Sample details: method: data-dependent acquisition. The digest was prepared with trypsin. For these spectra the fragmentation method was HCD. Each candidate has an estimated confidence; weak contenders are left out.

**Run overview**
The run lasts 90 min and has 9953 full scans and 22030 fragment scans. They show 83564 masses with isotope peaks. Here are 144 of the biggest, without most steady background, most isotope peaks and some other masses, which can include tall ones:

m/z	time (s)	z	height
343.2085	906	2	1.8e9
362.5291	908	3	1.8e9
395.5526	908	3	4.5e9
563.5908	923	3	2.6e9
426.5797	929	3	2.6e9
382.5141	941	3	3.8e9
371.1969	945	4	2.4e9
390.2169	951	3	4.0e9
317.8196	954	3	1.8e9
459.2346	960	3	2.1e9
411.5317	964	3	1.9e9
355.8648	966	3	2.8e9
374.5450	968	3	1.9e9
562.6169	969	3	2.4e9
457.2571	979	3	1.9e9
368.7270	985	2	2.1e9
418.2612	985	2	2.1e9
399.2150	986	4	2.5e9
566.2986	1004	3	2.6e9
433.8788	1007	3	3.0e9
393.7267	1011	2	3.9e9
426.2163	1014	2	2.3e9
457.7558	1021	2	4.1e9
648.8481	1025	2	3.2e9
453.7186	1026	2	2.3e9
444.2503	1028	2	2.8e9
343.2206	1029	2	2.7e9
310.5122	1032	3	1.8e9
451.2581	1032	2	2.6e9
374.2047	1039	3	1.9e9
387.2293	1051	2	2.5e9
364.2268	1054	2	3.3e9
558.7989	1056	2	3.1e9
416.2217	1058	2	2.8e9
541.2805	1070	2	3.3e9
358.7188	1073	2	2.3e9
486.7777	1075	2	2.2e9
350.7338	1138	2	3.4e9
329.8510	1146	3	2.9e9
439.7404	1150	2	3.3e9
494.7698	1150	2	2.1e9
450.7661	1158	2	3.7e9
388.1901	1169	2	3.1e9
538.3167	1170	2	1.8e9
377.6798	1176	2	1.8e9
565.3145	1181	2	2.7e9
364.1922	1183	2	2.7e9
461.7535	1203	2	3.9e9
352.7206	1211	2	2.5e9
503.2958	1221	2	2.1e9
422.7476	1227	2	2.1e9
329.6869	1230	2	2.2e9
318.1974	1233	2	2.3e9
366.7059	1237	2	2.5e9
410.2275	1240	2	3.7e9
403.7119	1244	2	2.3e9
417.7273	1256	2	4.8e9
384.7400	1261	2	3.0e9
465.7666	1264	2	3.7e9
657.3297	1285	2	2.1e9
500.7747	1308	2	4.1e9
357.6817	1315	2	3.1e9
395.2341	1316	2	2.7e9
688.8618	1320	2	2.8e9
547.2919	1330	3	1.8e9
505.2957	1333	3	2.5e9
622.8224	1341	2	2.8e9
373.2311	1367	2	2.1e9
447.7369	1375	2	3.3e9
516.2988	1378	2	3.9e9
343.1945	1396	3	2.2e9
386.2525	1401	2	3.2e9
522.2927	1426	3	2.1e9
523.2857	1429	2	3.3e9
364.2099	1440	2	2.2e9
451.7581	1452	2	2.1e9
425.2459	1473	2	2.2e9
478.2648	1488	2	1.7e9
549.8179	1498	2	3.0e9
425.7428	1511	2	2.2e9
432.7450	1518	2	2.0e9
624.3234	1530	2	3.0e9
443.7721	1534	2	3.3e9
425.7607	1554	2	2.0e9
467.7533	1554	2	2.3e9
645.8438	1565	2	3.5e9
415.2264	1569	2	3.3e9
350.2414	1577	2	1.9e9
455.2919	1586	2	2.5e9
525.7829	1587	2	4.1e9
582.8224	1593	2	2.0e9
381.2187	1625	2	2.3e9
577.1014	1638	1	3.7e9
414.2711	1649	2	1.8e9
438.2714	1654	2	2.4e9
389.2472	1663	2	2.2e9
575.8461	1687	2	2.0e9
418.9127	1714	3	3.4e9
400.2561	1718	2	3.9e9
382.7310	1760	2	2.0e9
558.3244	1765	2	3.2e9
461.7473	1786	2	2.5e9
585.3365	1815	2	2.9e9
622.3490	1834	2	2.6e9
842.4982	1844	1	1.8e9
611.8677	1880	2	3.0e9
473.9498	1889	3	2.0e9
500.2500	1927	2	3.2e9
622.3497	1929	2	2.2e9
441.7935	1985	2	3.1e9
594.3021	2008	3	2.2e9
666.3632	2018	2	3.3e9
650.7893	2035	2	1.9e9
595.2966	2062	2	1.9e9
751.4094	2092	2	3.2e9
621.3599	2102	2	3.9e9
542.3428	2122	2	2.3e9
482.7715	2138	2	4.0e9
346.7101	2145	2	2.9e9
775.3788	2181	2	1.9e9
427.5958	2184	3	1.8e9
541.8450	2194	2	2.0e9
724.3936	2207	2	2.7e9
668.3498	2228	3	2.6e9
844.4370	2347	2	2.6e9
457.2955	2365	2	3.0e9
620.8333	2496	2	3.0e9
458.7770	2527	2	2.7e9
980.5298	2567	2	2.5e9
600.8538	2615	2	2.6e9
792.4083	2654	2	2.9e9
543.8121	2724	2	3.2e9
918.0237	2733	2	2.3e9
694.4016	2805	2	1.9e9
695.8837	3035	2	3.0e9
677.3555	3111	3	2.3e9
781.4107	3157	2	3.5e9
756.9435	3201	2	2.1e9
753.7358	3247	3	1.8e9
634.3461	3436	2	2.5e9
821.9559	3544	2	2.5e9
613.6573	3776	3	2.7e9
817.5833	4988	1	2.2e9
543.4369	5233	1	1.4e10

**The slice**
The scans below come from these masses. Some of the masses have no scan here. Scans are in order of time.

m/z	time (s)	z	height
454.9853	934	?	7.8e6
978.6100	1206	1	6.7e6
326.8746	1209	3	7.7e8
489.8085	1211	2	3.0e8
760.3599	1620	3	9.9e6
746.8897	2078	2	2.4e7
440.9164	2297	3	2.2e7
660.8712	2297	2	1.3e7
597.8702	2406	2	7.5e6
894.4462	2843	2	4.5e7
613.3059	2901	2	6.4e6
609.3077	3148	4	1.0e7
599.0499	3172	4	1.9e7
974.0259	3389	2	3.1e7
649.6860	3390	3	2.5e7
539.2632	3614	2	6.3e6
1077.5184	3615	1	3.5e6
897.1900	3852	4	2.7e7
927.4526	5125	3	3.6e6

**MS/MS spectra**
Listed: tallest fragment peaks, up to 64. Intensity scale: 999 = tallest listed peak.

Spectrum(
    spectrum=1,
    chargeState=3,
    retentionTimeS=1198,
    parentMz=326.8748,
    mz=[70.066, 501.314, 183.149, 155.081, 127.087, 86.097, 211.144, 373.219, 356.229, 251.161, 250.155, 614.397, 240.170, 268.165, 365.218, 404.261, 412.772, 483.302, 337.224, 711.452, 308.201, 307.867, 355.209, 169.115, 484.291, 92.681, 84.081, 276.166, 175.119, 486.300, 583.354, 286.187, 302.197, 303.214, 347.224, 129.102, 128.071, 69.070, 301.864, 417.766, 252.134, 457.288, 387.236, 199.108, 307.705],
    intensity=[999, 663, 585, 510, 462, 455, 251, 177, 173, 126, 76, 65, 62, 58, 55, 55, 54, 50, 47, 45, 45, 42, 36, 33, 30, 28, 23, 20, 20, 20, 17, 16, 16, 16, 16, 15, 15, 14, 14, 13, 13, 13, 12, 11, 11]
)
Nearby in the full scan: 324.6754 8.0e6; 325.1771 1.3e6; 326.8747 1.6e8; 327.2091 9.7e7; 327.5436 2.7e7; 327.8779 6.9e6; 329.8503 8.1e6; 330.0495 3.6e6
Interpreted peaks:
m/z 303.214: y(2)
m/z 404.261: y(3)
m/z 501.314: y(4)
m/z 251.161: y(4)++
m/z 614.397: y(5)
m/z 307.705: y(5)++
m/z 711.452: y(6)
m/z 356.229: y(6)++
m/z 412.772: y(7)++
m/z 307.867: y(8)+++
m/z 155.081: b(2)
m/z 268.165: b(3)
m/z 365.218: b(4)
m/z 129.102: y(1)-H2O
m/z 286.187: y(2)-NH3
m/z 387.236: y(3)-NH3
m/z 483.302: y(4)-H2O
m/z 484.291: y(4)-NH3
m/z 347.224: y(6)-H2O++
m/z 250.155: b(3)-H2O
m/z 127.087: a(2)
m/z 240.170: a(3)
m/z 337.224: a(4)
m/z 183.149: int. PI-CO
m/z 199.108: int. PT
m/z 211.144: int. PI
m/z 355.209: int. PTR
m/z 70.066: immonium P
m/z 84.081: immonium K-NH3
m/z 86.097: immonium L/I
m/z 308.201: y(8)+++ M+1
Likeliest peptide: GPIPLPTRK - 99%

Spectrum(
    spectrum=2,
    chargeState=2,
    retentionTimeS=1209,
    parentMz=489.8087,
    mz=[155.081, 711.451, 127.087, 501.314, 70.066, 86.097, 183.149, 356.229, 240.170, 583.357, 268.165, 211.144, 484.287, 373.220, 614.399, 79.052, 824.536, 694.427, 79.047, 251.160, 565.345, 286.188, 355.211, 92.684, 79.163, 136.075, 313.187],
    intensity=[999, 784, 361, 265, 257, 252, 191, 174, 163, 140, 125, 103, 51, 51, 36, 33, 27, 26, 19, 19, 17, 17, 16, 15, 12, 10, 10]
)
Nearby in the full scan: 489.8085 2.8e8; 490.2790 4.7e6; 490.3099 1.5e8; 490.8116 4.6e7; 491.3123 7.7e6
Same neutral mass as scan 1, in a different charge state and at about the same time. Recurring here: that scan's b(2), b(3), y(4), y(4)++, y(5), y(6) and y(6)++.
Interpreted peaks:
m/z 501.314: y(4)
m/z 251.160: y(4)++
m/z 614.399: y(5)
m/z 711.451: y(6)
m/z 356.229: y(6)++
m/z 824.536: y(7)
m/z 155.081: b(2)
m/z 268.165: b(3)
m/z 286.188: y(2)-NH3
m/z 484.287: y(4)-NH3
m/z 694.427: y(6)-NH3
m/z 127.087: a(2)
m/z 240.170: a(3)
m/z 183.149: int. PI-CO
m/z 211.144: int. PI
m/z 355.211: int. PTR
m/z 565.345: int. PLPTR
m/z 70.066: immonium P
m/z 86.097: immonium L/I
Likeliest peptide: GPIPLPTRK - 99%

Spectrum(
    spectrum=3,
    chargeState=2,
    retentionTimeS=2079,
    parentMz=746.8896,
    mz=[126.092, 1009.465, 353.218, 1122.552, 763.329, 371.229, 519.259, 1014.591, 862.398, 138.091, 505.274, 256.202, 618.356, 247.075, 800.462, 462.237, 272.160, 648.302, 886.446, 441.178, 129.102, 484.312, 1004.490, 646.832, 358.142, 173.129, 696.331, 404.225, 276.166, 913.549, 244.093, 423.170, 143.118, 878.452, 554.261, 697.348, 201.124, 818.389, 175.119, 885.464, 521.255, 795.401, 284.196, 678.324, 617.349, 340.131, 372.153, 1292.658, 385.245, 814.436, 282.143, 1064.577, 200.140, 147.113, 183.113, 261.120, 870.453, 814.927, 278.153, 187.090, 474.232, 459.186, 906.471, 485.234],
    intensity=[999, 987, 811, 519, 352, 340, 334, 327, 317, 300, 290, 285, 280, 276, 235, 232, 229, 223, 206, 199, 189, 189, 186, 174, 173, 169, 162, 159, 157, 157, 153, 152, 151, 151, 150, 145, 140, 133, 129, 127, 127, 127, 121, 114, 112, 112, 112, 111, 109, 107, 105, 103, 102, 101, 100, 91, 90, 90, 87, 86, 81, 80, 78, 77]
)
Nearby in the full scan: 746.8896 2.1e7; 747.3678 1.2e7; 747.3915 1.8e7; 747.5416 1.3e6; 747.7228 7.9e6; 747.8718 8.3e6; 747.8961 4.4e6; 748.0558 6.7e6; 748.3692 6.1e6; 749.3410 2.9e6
Interpreted peaks:
m/z 147.113: y(1)
m/z 278.153: y(2)
m/z 462.237: y(4)
m/z 519.259: y(5)
m/z 648.302: y(6)
m/z 763.329: y(7)
m/z 862.398: y(8)
m/z 1009.465: y(9)
m/z 1122.552: y(10)
m/z 1292.658: y(11)
m/z 646.832: y(11)++
m/z 697.348: y(12)++
m/z 201.124: b(2)
m/z 371.229: b(3)
m/z 484.312: b(4)
m/z 129.102: y(1)-H2O
m/z 183.113: b(2)-H2O
m/z 353.218: b(3)-H2O
m/z 173.129: a(2)
m/z 256.202: int. K[Acetyl]I-CO
m/z 272.160: int. TK[Acetyl]
m/z 284.196: int. K[Acetyl]I
m/z 385.245: int. TK[Acetyl]I
m/z 126.092: immonium K(ac)-NH3
m/z 143.118: immonium K(ac)
Likeliest peptide: VTK[Acetyl]IFVDEGPSMK - 90%

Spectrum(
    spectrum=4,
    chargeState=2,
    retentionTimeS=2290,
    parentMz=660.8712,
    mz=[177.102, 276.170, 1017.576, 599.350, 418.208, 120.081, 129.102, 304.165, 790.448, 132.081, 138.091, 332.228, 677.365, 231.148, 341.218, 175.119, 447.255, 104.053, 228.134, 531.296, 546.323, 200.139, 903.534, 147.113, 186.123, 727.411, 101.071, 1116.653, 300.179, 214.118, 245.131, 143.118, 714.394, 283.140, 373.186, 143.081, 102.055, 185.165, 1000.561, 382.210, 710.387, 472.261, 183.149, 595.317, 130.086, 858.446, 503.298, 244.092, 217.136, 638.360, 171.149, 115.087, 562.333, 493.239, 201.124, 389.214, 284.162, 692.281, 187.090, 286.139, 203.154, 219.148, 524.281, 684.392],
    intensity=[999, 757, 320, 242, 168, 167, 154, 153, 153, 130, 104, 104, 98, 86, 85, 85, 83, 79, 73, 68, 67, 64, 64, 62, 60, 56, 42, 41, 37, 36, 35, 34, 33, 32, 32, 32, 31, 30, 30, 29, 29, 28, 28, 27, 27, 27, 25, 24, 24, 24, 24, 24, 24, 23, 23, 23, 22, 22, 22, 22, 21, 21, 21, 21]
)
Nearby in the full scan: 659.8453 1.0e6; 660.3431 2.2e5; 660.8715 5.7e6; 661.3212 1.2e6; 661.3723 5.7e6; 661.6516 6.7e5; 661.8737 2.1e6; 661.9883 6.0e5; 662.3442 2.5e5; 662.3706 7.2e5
Interpreted peaks:
m/z 147.113: y(1)
m/z 332.228: y(3)
m/z 447.255: y(4)
m/z 546.323: y(5)
m/z 677.365: y(6)
m/z 790.448: y(7)
m/z 903.534: y(8)
m/z 1017.576: y(9)
m/z 1116.653: y(10)
m/z 304.165: b(2)
m/z 418.208: b(3)
m/z 531.296: b(4)
m/z 129.102: y(1)-H2O
m/z 130.086: y(1)-NH3
m/z 177.102: a(1)
m/z 276.170: a(2)
m/z 503.298: a(4)
m/z 186.123: int. GK
m/z 200.139: int. NI-CO
m/z 214.118: int. VN
m/z 217.136: int. LM-CO
m/z 228.134: int. NI
m/z 245.131: int. LM
m/z 341.218: int. NIL
m/z 472.261: int. NILM
m/z 104.053: immonium M
m/z 120.081: immonium F
Likeliest peptide: [Carbamidomethyl]-FVNILMVDGKK - 85%

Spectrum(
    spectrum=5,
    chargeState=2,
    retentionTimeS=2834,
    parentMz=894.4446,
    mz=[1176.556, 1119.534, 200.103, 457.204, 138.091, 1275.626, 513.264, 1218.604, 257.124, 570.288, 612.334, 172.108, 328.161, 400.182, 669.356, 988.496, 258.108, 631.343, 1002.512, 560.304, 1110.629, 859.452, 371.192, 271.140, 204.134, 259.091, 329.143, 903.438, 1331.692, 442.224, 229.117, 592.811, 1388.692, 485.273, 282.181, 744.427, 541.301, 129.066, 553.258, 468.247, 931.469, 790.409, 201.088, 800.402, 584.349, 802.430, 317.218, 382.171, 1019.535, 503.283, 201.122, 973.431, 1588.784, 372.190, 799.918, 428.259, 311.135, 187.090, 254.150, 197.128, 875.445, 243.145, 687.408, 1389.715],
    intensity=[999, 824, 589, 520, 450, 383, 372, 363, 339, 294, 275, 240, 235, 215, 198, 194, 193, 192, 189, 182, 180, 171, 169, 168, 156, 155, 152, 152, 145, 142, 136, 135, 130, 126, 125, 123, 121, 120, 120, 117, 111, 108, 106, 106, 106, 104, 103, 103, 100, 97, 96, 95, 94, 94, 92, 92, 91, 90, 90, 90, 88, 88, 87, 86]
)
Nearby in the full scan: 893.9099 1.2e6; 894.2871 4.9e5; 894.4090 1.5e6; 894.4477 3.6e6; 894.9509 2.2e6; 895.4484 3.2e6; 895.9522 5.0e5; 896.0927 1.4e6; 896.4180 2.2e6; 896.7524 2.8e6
Interpreted peaks: no assignments
Likeliest peptide: no peptide assigned

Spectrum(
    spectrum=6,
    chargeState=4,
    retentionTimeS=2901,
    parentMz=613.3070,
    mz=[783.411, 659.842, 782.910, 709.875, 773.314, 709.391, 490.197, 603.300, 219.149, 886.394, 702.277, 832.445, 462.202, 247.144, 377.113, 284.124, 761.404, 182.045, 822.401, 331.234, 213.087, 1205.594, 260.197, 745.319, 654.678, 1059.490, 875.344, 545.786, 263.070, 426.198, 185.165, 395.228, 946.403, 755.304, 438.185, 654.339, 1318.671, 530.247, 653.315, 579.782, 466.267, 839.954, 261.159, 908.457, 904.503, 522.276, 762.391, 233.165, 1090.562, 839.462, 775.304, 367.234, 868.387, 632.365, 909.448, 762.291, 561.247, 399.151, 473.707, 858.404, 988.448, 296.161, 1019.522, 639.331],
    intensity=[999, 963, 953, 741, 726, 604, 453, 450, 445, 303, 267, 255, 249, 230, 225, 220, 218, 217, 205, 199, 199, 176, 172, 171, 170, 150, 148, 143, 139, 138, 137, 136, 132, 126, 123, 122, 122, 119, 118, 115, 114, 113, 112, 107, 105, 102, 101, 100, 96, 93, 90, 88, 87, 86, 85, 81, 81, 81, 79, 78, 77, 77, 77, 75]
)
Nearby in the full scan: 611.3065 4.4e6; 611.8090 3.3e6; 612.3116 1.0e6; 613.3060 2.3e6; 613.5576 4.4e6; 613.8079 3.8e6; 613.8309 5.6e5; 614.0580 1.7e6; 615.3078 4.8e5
Interpreted peaks:
m/z 260.197: y(2)
m/z 331.234: y(3)
m/z 904.503: y(7)
m/z 1019.522: y(8)
m/z 1090.562: y(9)
m/z 545.786: y(9)++
m/z 1205.594: y(10)
m/z 603.300: y(10)++
m/z 1318.671: y(11)
m/z 659.842: y(11)++
m/z 782.910: y(13)++
m/z 522.276: y(13)+++
m/z 654.339: y(17)+++
m/z 263.070: b(2)
m/z 377.113: b(4)
m/z 490.197: b(5)
m/z 702.277: b(7)
m/z 773.314: b(8)
m/z 886.394: b(9)
m/z 426.198: b(5)-CH4SO
m/z 755.304: b(8)-H2O
m/z 822.401: b(9)-CH4SO
m/z 868.387: b(9)-H2O
m/z 462.202: a(5)
m/z 745.319: a(8)
m/z 858.404: a(9)
m/z 213.087: int. PD
m/z 219.149: int. FV-CO
m/z 233.165: int. LF-CO
m/z 247.144: int. FV
m/z 261.159: int. LF
m/z 284.124: int. PDA
m/z 654.678: y(17)+++ M+1
m/z 783.411: y(13)++ M+1
Likeliest peptide: DM[Oxidation]GGLPDALFVIDADHEH[Carbamidomethyl]IAIK - 30%; DM[Oxidation]GGLPDALFVIDADH[Carbamidomethyl]EHIAIK - 30%; DM[Oxidation]GGLPDALFVIDADHE[Carbamidomethyl]HIAIK - 10%

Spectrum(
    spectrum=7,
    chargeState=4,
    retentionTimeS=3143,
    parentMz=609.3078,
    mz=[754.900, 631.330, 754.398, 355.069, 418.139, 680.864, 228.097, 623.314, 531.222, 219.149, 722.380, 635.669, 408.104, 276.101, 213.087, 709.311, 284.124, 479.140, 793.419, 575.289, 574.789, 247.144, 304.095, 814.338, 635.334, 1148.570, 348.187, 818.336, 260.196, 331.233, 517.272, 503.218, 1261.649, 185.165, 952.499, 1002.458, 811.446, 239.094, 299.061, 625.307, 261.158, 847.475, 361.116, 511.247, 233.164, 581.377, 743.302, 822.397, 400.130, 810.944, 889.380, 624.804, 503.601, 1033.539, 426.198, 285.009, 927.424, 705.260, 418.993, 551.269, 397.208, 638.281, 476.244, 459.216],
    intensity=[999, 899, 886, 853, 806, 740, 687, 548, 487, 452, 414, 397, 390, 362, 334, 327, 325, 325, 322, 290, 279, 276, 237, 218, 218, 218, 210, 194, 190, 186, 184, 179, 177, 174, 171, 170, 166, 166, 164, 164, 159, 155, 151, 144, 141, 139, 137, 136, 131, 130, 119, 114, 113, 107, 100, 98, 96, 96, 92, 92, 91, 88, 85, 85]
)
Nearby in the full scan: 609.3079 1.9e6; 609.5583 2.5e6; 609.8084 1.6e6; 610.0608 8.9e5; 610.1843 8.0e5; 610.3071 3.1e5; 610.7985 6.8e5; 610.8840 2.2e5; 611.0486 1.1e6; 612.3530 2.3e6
Interpreted peaks:
m/z 260.196: y(2)
m/z 331.233: y(3)
m/z 581.377: y(5)
m/z 847.475: y(7)
m/z 1033.539: y(9)
m/z 517.272: y(9)++
m/z 1148.570: y(10)
m/z 574.789: y(10)++
m/z 1261.649: y(11)
m/z 631.330: y(11)++
m/z 680.864: y(12)++
m/z 754.398: y(13)++
m/z 810.944: y(14)++
m/z 952.499: y(17)++
m/z 635.334: y(17)+++
m/z 304.095: b(2)
m/z 361.116: b(3)
m/z 418.139: b(4)
m/z 531.222: b(5)
m/z 743.302: b(7)
m/z 814.338: b(8)
m/z 927.424: b(9)
m/z 400.130: b(4)-H2O
m/z 276.101: a(2)
m/z 213.087: int. PD
m/z 219.149: int. FV-CO
m/z 233.164: int. LF-CO
m/z 247.144: int. FV
m/z 261.158: int. LF
m/z 284.124: int. PDA
m/z 397.208: int. LPDA
m/z 575.289: y(10)++ M+1
m/z 635.669: y(17)+++ M+1
m/z 754.900: y(13)++ M+1
m/z 811.446: y(14)++ M+1
Likeliest peptide: [Carbamidomethyl]-DMGGLPDALFVIDADHEHIAIK - 30%; D[Carbamidomethyl]MGGLPDALFVIDADHEHIAIK - 25%; DM[Carbamidomethyl]GGLPDALFVIDADHEHIAIK - 15%

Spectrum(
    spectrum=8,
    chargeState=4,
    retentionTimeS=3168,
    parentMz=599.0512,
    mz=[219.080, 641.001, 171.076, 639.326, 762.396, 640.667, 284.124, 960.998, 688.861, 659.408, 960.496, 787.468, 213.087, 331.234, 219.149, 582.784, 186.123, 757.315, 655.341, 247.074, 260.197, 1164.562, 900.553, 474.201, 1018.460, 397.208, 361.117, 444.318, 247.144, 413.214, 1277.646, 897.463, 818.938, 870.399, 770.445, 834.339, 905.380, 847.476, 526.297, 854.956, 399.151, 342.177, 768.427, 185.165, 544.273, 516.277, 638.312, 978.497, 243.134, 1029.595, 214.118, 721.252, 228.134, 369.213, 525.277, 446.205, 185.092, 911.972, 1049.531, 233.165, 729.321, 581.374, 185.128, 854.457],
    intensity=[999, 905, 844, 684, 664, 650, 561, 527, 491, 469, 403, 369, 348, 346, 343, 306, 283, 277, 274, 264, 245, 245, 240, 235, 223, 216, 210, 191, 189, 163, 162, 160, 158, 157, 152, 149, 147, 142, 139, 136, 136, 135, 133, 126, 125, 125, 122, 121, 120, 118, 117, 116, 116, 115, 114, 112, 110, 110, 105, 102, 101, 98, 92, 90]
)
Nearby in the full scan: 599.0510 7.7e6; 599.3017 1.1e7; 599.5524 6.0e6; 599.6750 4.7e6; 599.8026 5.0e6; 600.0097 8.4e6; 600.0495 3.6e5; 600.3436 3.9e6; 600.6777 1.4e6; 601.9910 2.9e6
Interpreted peaks:
m/z 260.197: y(2)
m/z 331.234: y(3)
m/z 444.318: y(4)
m/z 581.374: y(5)
m/z 978.497: y(8)
m/z 1049.531: y(9)
m/z 525.277: y(9)++
m/z 1164.562: y(10)
m/z 582.784: y(10)++
m/z 1277.646: y(11)
m/z 639.326: y(11)++
m/z 688.861: y(12)++
m/z 762.396: y(13)++
m/z 818.938: y(14)++
m/z 854.457: y(15)++
m/z 911.972: y(16)++
m/z 960.496: y(17)++
m/z 640.667: y(17)+++
m/z 247.074: b(2)
m/z 361.117: b(4)
m/z 474.201: b(5)
m/z 757.315: b(8)
m/z 870.399: b(9)
m/z 219.080: a(2)
m/z 446.205: a(5)
m/z 729.321: a(8)
m/z 185.092: int. PD-CO
m/z 185.128: int. AL
m/z 213.087: int. PD
m/z 219.149: int. FV-CO
m/z 228.134: int. GGL
m/z 247.144: int. FV
m/z 284.124: int. PDA
m/z 397.208: int. LPDA
m/z 544.273: int. PDALF
m/z 641.001: y(17)+++ M+1
m/z 854.956: y(15)++ M+1
m/z 960.998: y(17)++ M+1
Likeliest peptide: DMGGLPDALFVIDADH[Oxidation]EHIAIK - 45%

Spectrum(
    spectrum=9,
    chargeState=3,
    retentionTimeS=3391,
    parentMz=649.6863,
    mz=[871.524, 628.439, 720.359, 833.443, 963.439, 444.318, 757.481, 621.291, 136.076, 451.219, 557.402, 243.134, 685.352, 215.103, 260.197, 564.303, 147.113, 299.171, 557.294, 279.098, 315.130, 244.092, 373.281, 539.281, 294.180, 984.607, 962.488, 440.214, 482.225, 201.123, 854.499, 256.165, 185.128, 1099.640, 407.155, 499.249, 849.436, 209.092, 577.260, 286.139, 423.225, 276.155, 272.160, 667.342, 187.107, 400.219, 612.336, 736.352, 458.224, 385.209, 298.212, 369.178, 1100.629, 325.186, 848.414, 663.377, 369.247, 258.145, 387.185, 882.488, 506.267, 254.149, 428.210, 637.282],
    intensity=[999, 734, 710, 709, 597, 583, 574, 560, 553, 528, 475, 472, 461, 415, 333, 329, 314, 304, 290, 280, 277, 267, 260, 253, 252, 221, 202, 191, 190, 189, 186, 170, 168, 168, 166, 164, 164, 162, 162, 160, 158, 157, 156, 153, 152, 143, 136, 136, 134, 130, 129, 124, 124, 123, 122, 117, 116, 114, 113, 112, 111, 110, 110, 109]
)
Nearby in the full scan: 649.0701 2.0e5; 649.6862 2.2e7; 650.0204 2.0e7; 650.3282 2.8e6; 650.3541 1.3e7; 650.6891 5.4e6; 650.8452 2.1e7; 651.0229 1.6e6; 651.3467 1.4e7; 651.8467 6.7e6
Interpreted peaks:
m/z 147.113: y(1)
m/z 260.197: y(2)
m/z 373.281: y(3)
m/z 444.318: y(4)
m/z 557.402: y(5)
m/z 628.439: y(6)
m/z 757.481: y(7)
m/z 871.524: y(8)
m/z 984.607: y(9)
m/z 1099.640: y(10)
m/z 215.103: b(2)
m/z 286.139: b(3)
m/z 387.185: b(4)
m/z 557.294: b(5)
m/z 685.352: b(6)
m/z 848.414: b(7)
m/z 963.439: b(8)
m/z 482.225: b(8)++
m/z 854.499: y(8)-NH3
m/z 369.178: b(4)-H2O
m/z 539.281: b(5)-H2O
m/z 667.342: b(6)-H2O
m/z 187.107: a(2)
m/z 258.145: a(3)
m/z 185.128: int. AI
m/z 244.092: int. NE
m/z 254.149: int. TK[Acetyl]-H2O
m/z 256.165: int. AIA
m/z 272.160: int. TK[Acetyl]
m/z 279.098: int. YD
m/z 298.212: int. IAL
m/z 299.171: int. K[Acetyl]Q
m/z 315.130: int. NEA
m/z 369.247: int. AIAL
m/z 385.209: int. EAIA
m/z 400.219: int. TK[Acetyl]Q
m/z 407.155: int. QYD
m/z 458.224: int. DATK[Acetyl]
m/z 577.260: int. K[Acetyl]QYD
m/z 136.076: immonium Y
Likeliest peptide: VDATK[Acetyl]QYDINEAIALLK - 90%

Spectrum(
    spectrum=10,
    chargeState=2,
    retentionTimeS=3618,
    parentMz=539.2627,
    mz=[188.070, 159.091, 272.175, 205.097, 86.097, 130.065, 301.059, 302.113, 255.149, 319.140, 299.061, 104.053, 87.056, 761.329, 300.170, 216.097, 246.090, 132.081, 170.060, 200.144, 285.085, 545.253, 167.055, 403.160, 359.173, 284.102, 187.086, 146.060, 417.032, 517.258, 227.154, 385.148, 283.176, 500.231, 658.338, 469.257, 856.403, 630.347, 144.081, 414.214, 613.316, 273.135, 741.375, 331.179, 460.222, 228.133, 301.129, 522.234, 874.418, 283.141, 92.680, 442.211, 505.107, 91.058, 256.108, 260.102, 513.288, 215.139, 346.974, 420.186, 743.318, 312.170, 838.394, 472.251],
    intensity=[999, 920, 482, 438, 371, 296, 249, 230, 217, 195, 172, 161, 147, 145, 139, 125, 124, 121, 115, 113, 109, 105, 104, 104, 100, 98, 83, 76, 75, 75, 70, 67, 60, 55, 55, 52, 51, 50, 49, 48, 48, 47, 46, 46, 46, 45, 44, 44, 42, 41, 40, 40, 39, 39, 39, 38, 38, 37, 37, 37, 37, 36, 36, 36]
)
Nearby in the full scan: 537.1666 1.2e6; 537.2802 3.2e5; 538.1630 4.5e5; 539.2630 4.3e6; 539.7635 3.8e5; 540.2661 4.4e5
Interpreted peaks:
m/z 205.097: y(1)
m/z 319.140: y(2)
m/z 420.186: y(3)
m/z 300.170: b(2)
m/z 414.214: b(4)
m/z 545.253: b(5)
m/z 658.338: b(6)
m/z 187.086: y(1)-H2O
m/z 301.129: y(2)-H2O
m/z 302.113: y(2)-NH3
m/z 403.160: y(3)-NH3
m/z 761.329: y(7)-NH3
m/z 874.418: y(8)-NH3
m/z 741.375: b(7)-H2O
m/z 856.403: b(8)-NH3
m/z 272.175: a(2)
m/z 517.258: a(5)
m/z 630.347: a(6)
m/z 215.139: int. LT
m/z 216.097: int. TN
m/z 228.133: int. LGG
m/z 246.090: int. GGM
m/z 359.173: int. LGGM
m/z 460.222: int. MLTN
m/z 86.097: immonium L/I
m/z 87.056: immonium N
m/z 104.053: immonium M
m/z 159.091: immonium W
Likeliest peptide: WLGGMLTNW - 99%

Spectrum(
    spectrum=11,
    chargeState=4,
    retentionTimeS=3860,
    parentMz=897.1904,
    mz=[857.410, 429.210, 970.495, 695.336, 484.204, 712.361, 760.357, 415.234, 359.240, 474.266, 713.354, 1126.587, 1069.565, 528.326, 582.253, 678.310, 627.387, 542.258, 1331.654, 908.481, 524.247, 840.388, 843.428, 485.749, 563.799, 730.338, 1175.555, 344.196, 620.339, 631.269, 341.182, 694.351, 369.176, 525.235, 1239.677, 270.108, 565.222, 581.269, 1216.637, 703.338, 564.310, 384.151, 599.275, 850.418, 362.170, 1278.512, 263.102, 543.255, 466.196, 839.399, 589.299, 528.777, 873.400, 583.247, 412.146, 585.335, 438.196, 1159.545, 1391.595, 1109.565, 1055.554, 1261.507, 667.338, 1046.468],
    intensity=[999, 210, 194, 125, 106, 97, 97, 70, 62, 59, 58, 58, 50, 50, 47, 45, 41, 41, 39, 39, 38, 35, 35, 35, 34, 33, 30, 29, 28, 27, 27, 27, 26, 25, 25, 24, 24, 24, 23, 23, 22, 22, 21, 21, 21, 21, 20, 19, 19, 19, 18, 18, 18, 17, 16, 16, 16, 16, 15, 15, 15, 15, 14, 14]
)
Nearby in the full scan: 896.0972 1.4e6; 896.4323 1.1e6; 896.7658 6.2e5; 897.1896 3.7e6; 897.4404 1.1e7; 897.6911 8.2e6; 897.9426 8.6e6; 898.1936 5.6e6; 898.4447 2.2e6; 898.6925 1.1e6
Interpreted peaks:
m/z 359.240: y(3)
m/z 474.266: y(4)
m/z 589.299: y(5)
m/z 703.338: y(6)
m/z 760.357: y(7)
m/z 857.410: y(8)
m/z 429.210: y(8)++
m/z 970.495: y(9)
m/z 485.749: y(9)++
m/z 1069.565: y(10)
m/z 542.258: b(5)
m/z 599.275: b(6)
m/z 712.361: b(7)
m/z 908.481: b(9)
m/z 1055.554: b(10)
m/z 1126.587: b(11)
m/z 1239.677: b(12)
m/z 839.399: y(8)-H2O
m/z 840.388: y(8)-NH3
m/z 412.146: b(4)-NH3
m/z 524.247: b(5)-H2O
m/z 525.235: b(5)-NH3
m/z 581.269: b(6)-H2O
m/z 582.253: b(6)-NH3
m/z 694.351: b(7)-H2O
m/z 695.336: b(7)-NH3
m/z 1109.565: b(11)-NH3
m/z 270.108: int. PDG
m/z 344.196: int. PVF
m/z 369.176: int. PDGV
m/z 384.151: int. NPDG
m/z 415.234: int. PVFA
m/z 484.204: int. PDGVD
m/z 627.387: int. PVFAIV
Likeliest peptide: EANNLGIPVFAIVDTN[Deamidated]SNPDGVDYVIPGNDDAIR - 45%; EANNLGIPVFAIVDTNSN[Deamidated]PDGVDYVIPGNDDAIR - 40%; EANNLGIPVFAIVDTNSNPDGVDYVIPGNDDAIR at M+1 - 5%

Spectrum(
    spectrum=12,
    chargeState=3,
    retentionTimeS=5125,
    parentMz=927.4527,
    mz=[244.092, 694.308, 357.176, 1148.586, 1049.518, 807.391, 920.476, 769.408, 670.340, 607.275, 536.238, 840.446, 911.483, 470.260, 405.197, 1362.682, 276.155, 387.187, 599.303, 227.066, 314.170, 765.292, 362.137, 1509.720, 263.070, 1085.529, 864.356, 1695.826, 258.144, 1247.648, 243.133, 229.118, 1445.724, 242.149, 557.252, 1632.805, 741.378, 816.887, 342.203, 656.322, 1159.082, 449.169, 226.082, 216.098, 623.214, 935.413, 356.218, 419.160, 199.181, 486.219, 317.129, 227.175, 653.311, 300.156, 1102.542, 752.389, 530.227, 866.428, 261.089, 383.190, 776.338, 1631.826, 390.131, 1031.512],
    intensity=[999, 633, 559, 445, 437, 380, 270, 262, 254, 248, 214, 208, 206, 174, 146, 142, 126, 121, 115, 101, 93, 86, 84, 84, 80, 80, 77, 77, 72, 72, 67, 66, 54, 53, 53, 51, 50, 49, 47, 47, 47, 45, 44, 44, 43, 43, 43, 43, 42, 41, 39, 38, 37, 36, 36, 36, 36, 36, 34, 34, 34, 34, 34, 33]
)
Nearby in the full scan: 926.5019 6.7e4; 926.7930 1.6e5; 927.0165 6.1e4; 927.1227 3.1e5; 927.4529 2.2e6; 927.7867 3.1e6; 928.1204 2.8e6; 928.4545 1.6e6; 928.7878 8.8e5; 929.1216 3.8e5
Interpreted peaks: no assignments
Likeliest peptide: none found

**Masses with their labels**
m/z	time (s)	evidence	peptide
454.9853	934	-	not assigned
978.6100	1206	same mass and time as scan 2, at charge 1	GPIPLPTRK
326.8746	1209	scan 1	GPIPLPTRK
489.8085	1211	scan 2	GPIPLPTRK
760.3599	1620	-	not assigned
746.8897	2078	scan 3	VTK[Acetyl]IFVDEGPSMK
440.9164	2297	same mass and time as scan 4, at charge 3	[Carbamidomethyl]-FVNILMVDGKK
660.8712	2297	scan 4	[Carbamidomethyl]-FVNILMVDGKK
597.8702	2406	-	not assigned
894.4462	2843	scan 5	not assigned
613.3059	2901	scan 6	DM[Oxidation]GGLPDALFVIDADHEH[Carbamidomethyl]IAIK (only a guess)
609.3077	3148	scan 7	[Carbamidomethyl]-DMGGLPDALFVIDADHEHIAIK (only a guess)
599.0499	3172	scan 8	DMGGLPDALFVIDADH[Oxidation]EHIAIK (only a guess)
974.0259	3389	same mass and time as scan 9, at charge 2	VDATK[Acetyl]QYDINEAIALLK
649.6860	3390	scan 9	VDATK[Acetyl]QYDINEAIALLK
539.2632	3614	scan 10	WLGGMLTNW
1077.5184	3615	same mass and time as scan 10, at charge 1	WLGGMLTNW
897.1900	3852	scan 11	EANNLGIPVFAIVDTN[Deamidated]SNPDGVDYVIPGNDDAIR (uncertain)
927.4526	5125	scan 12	not assigned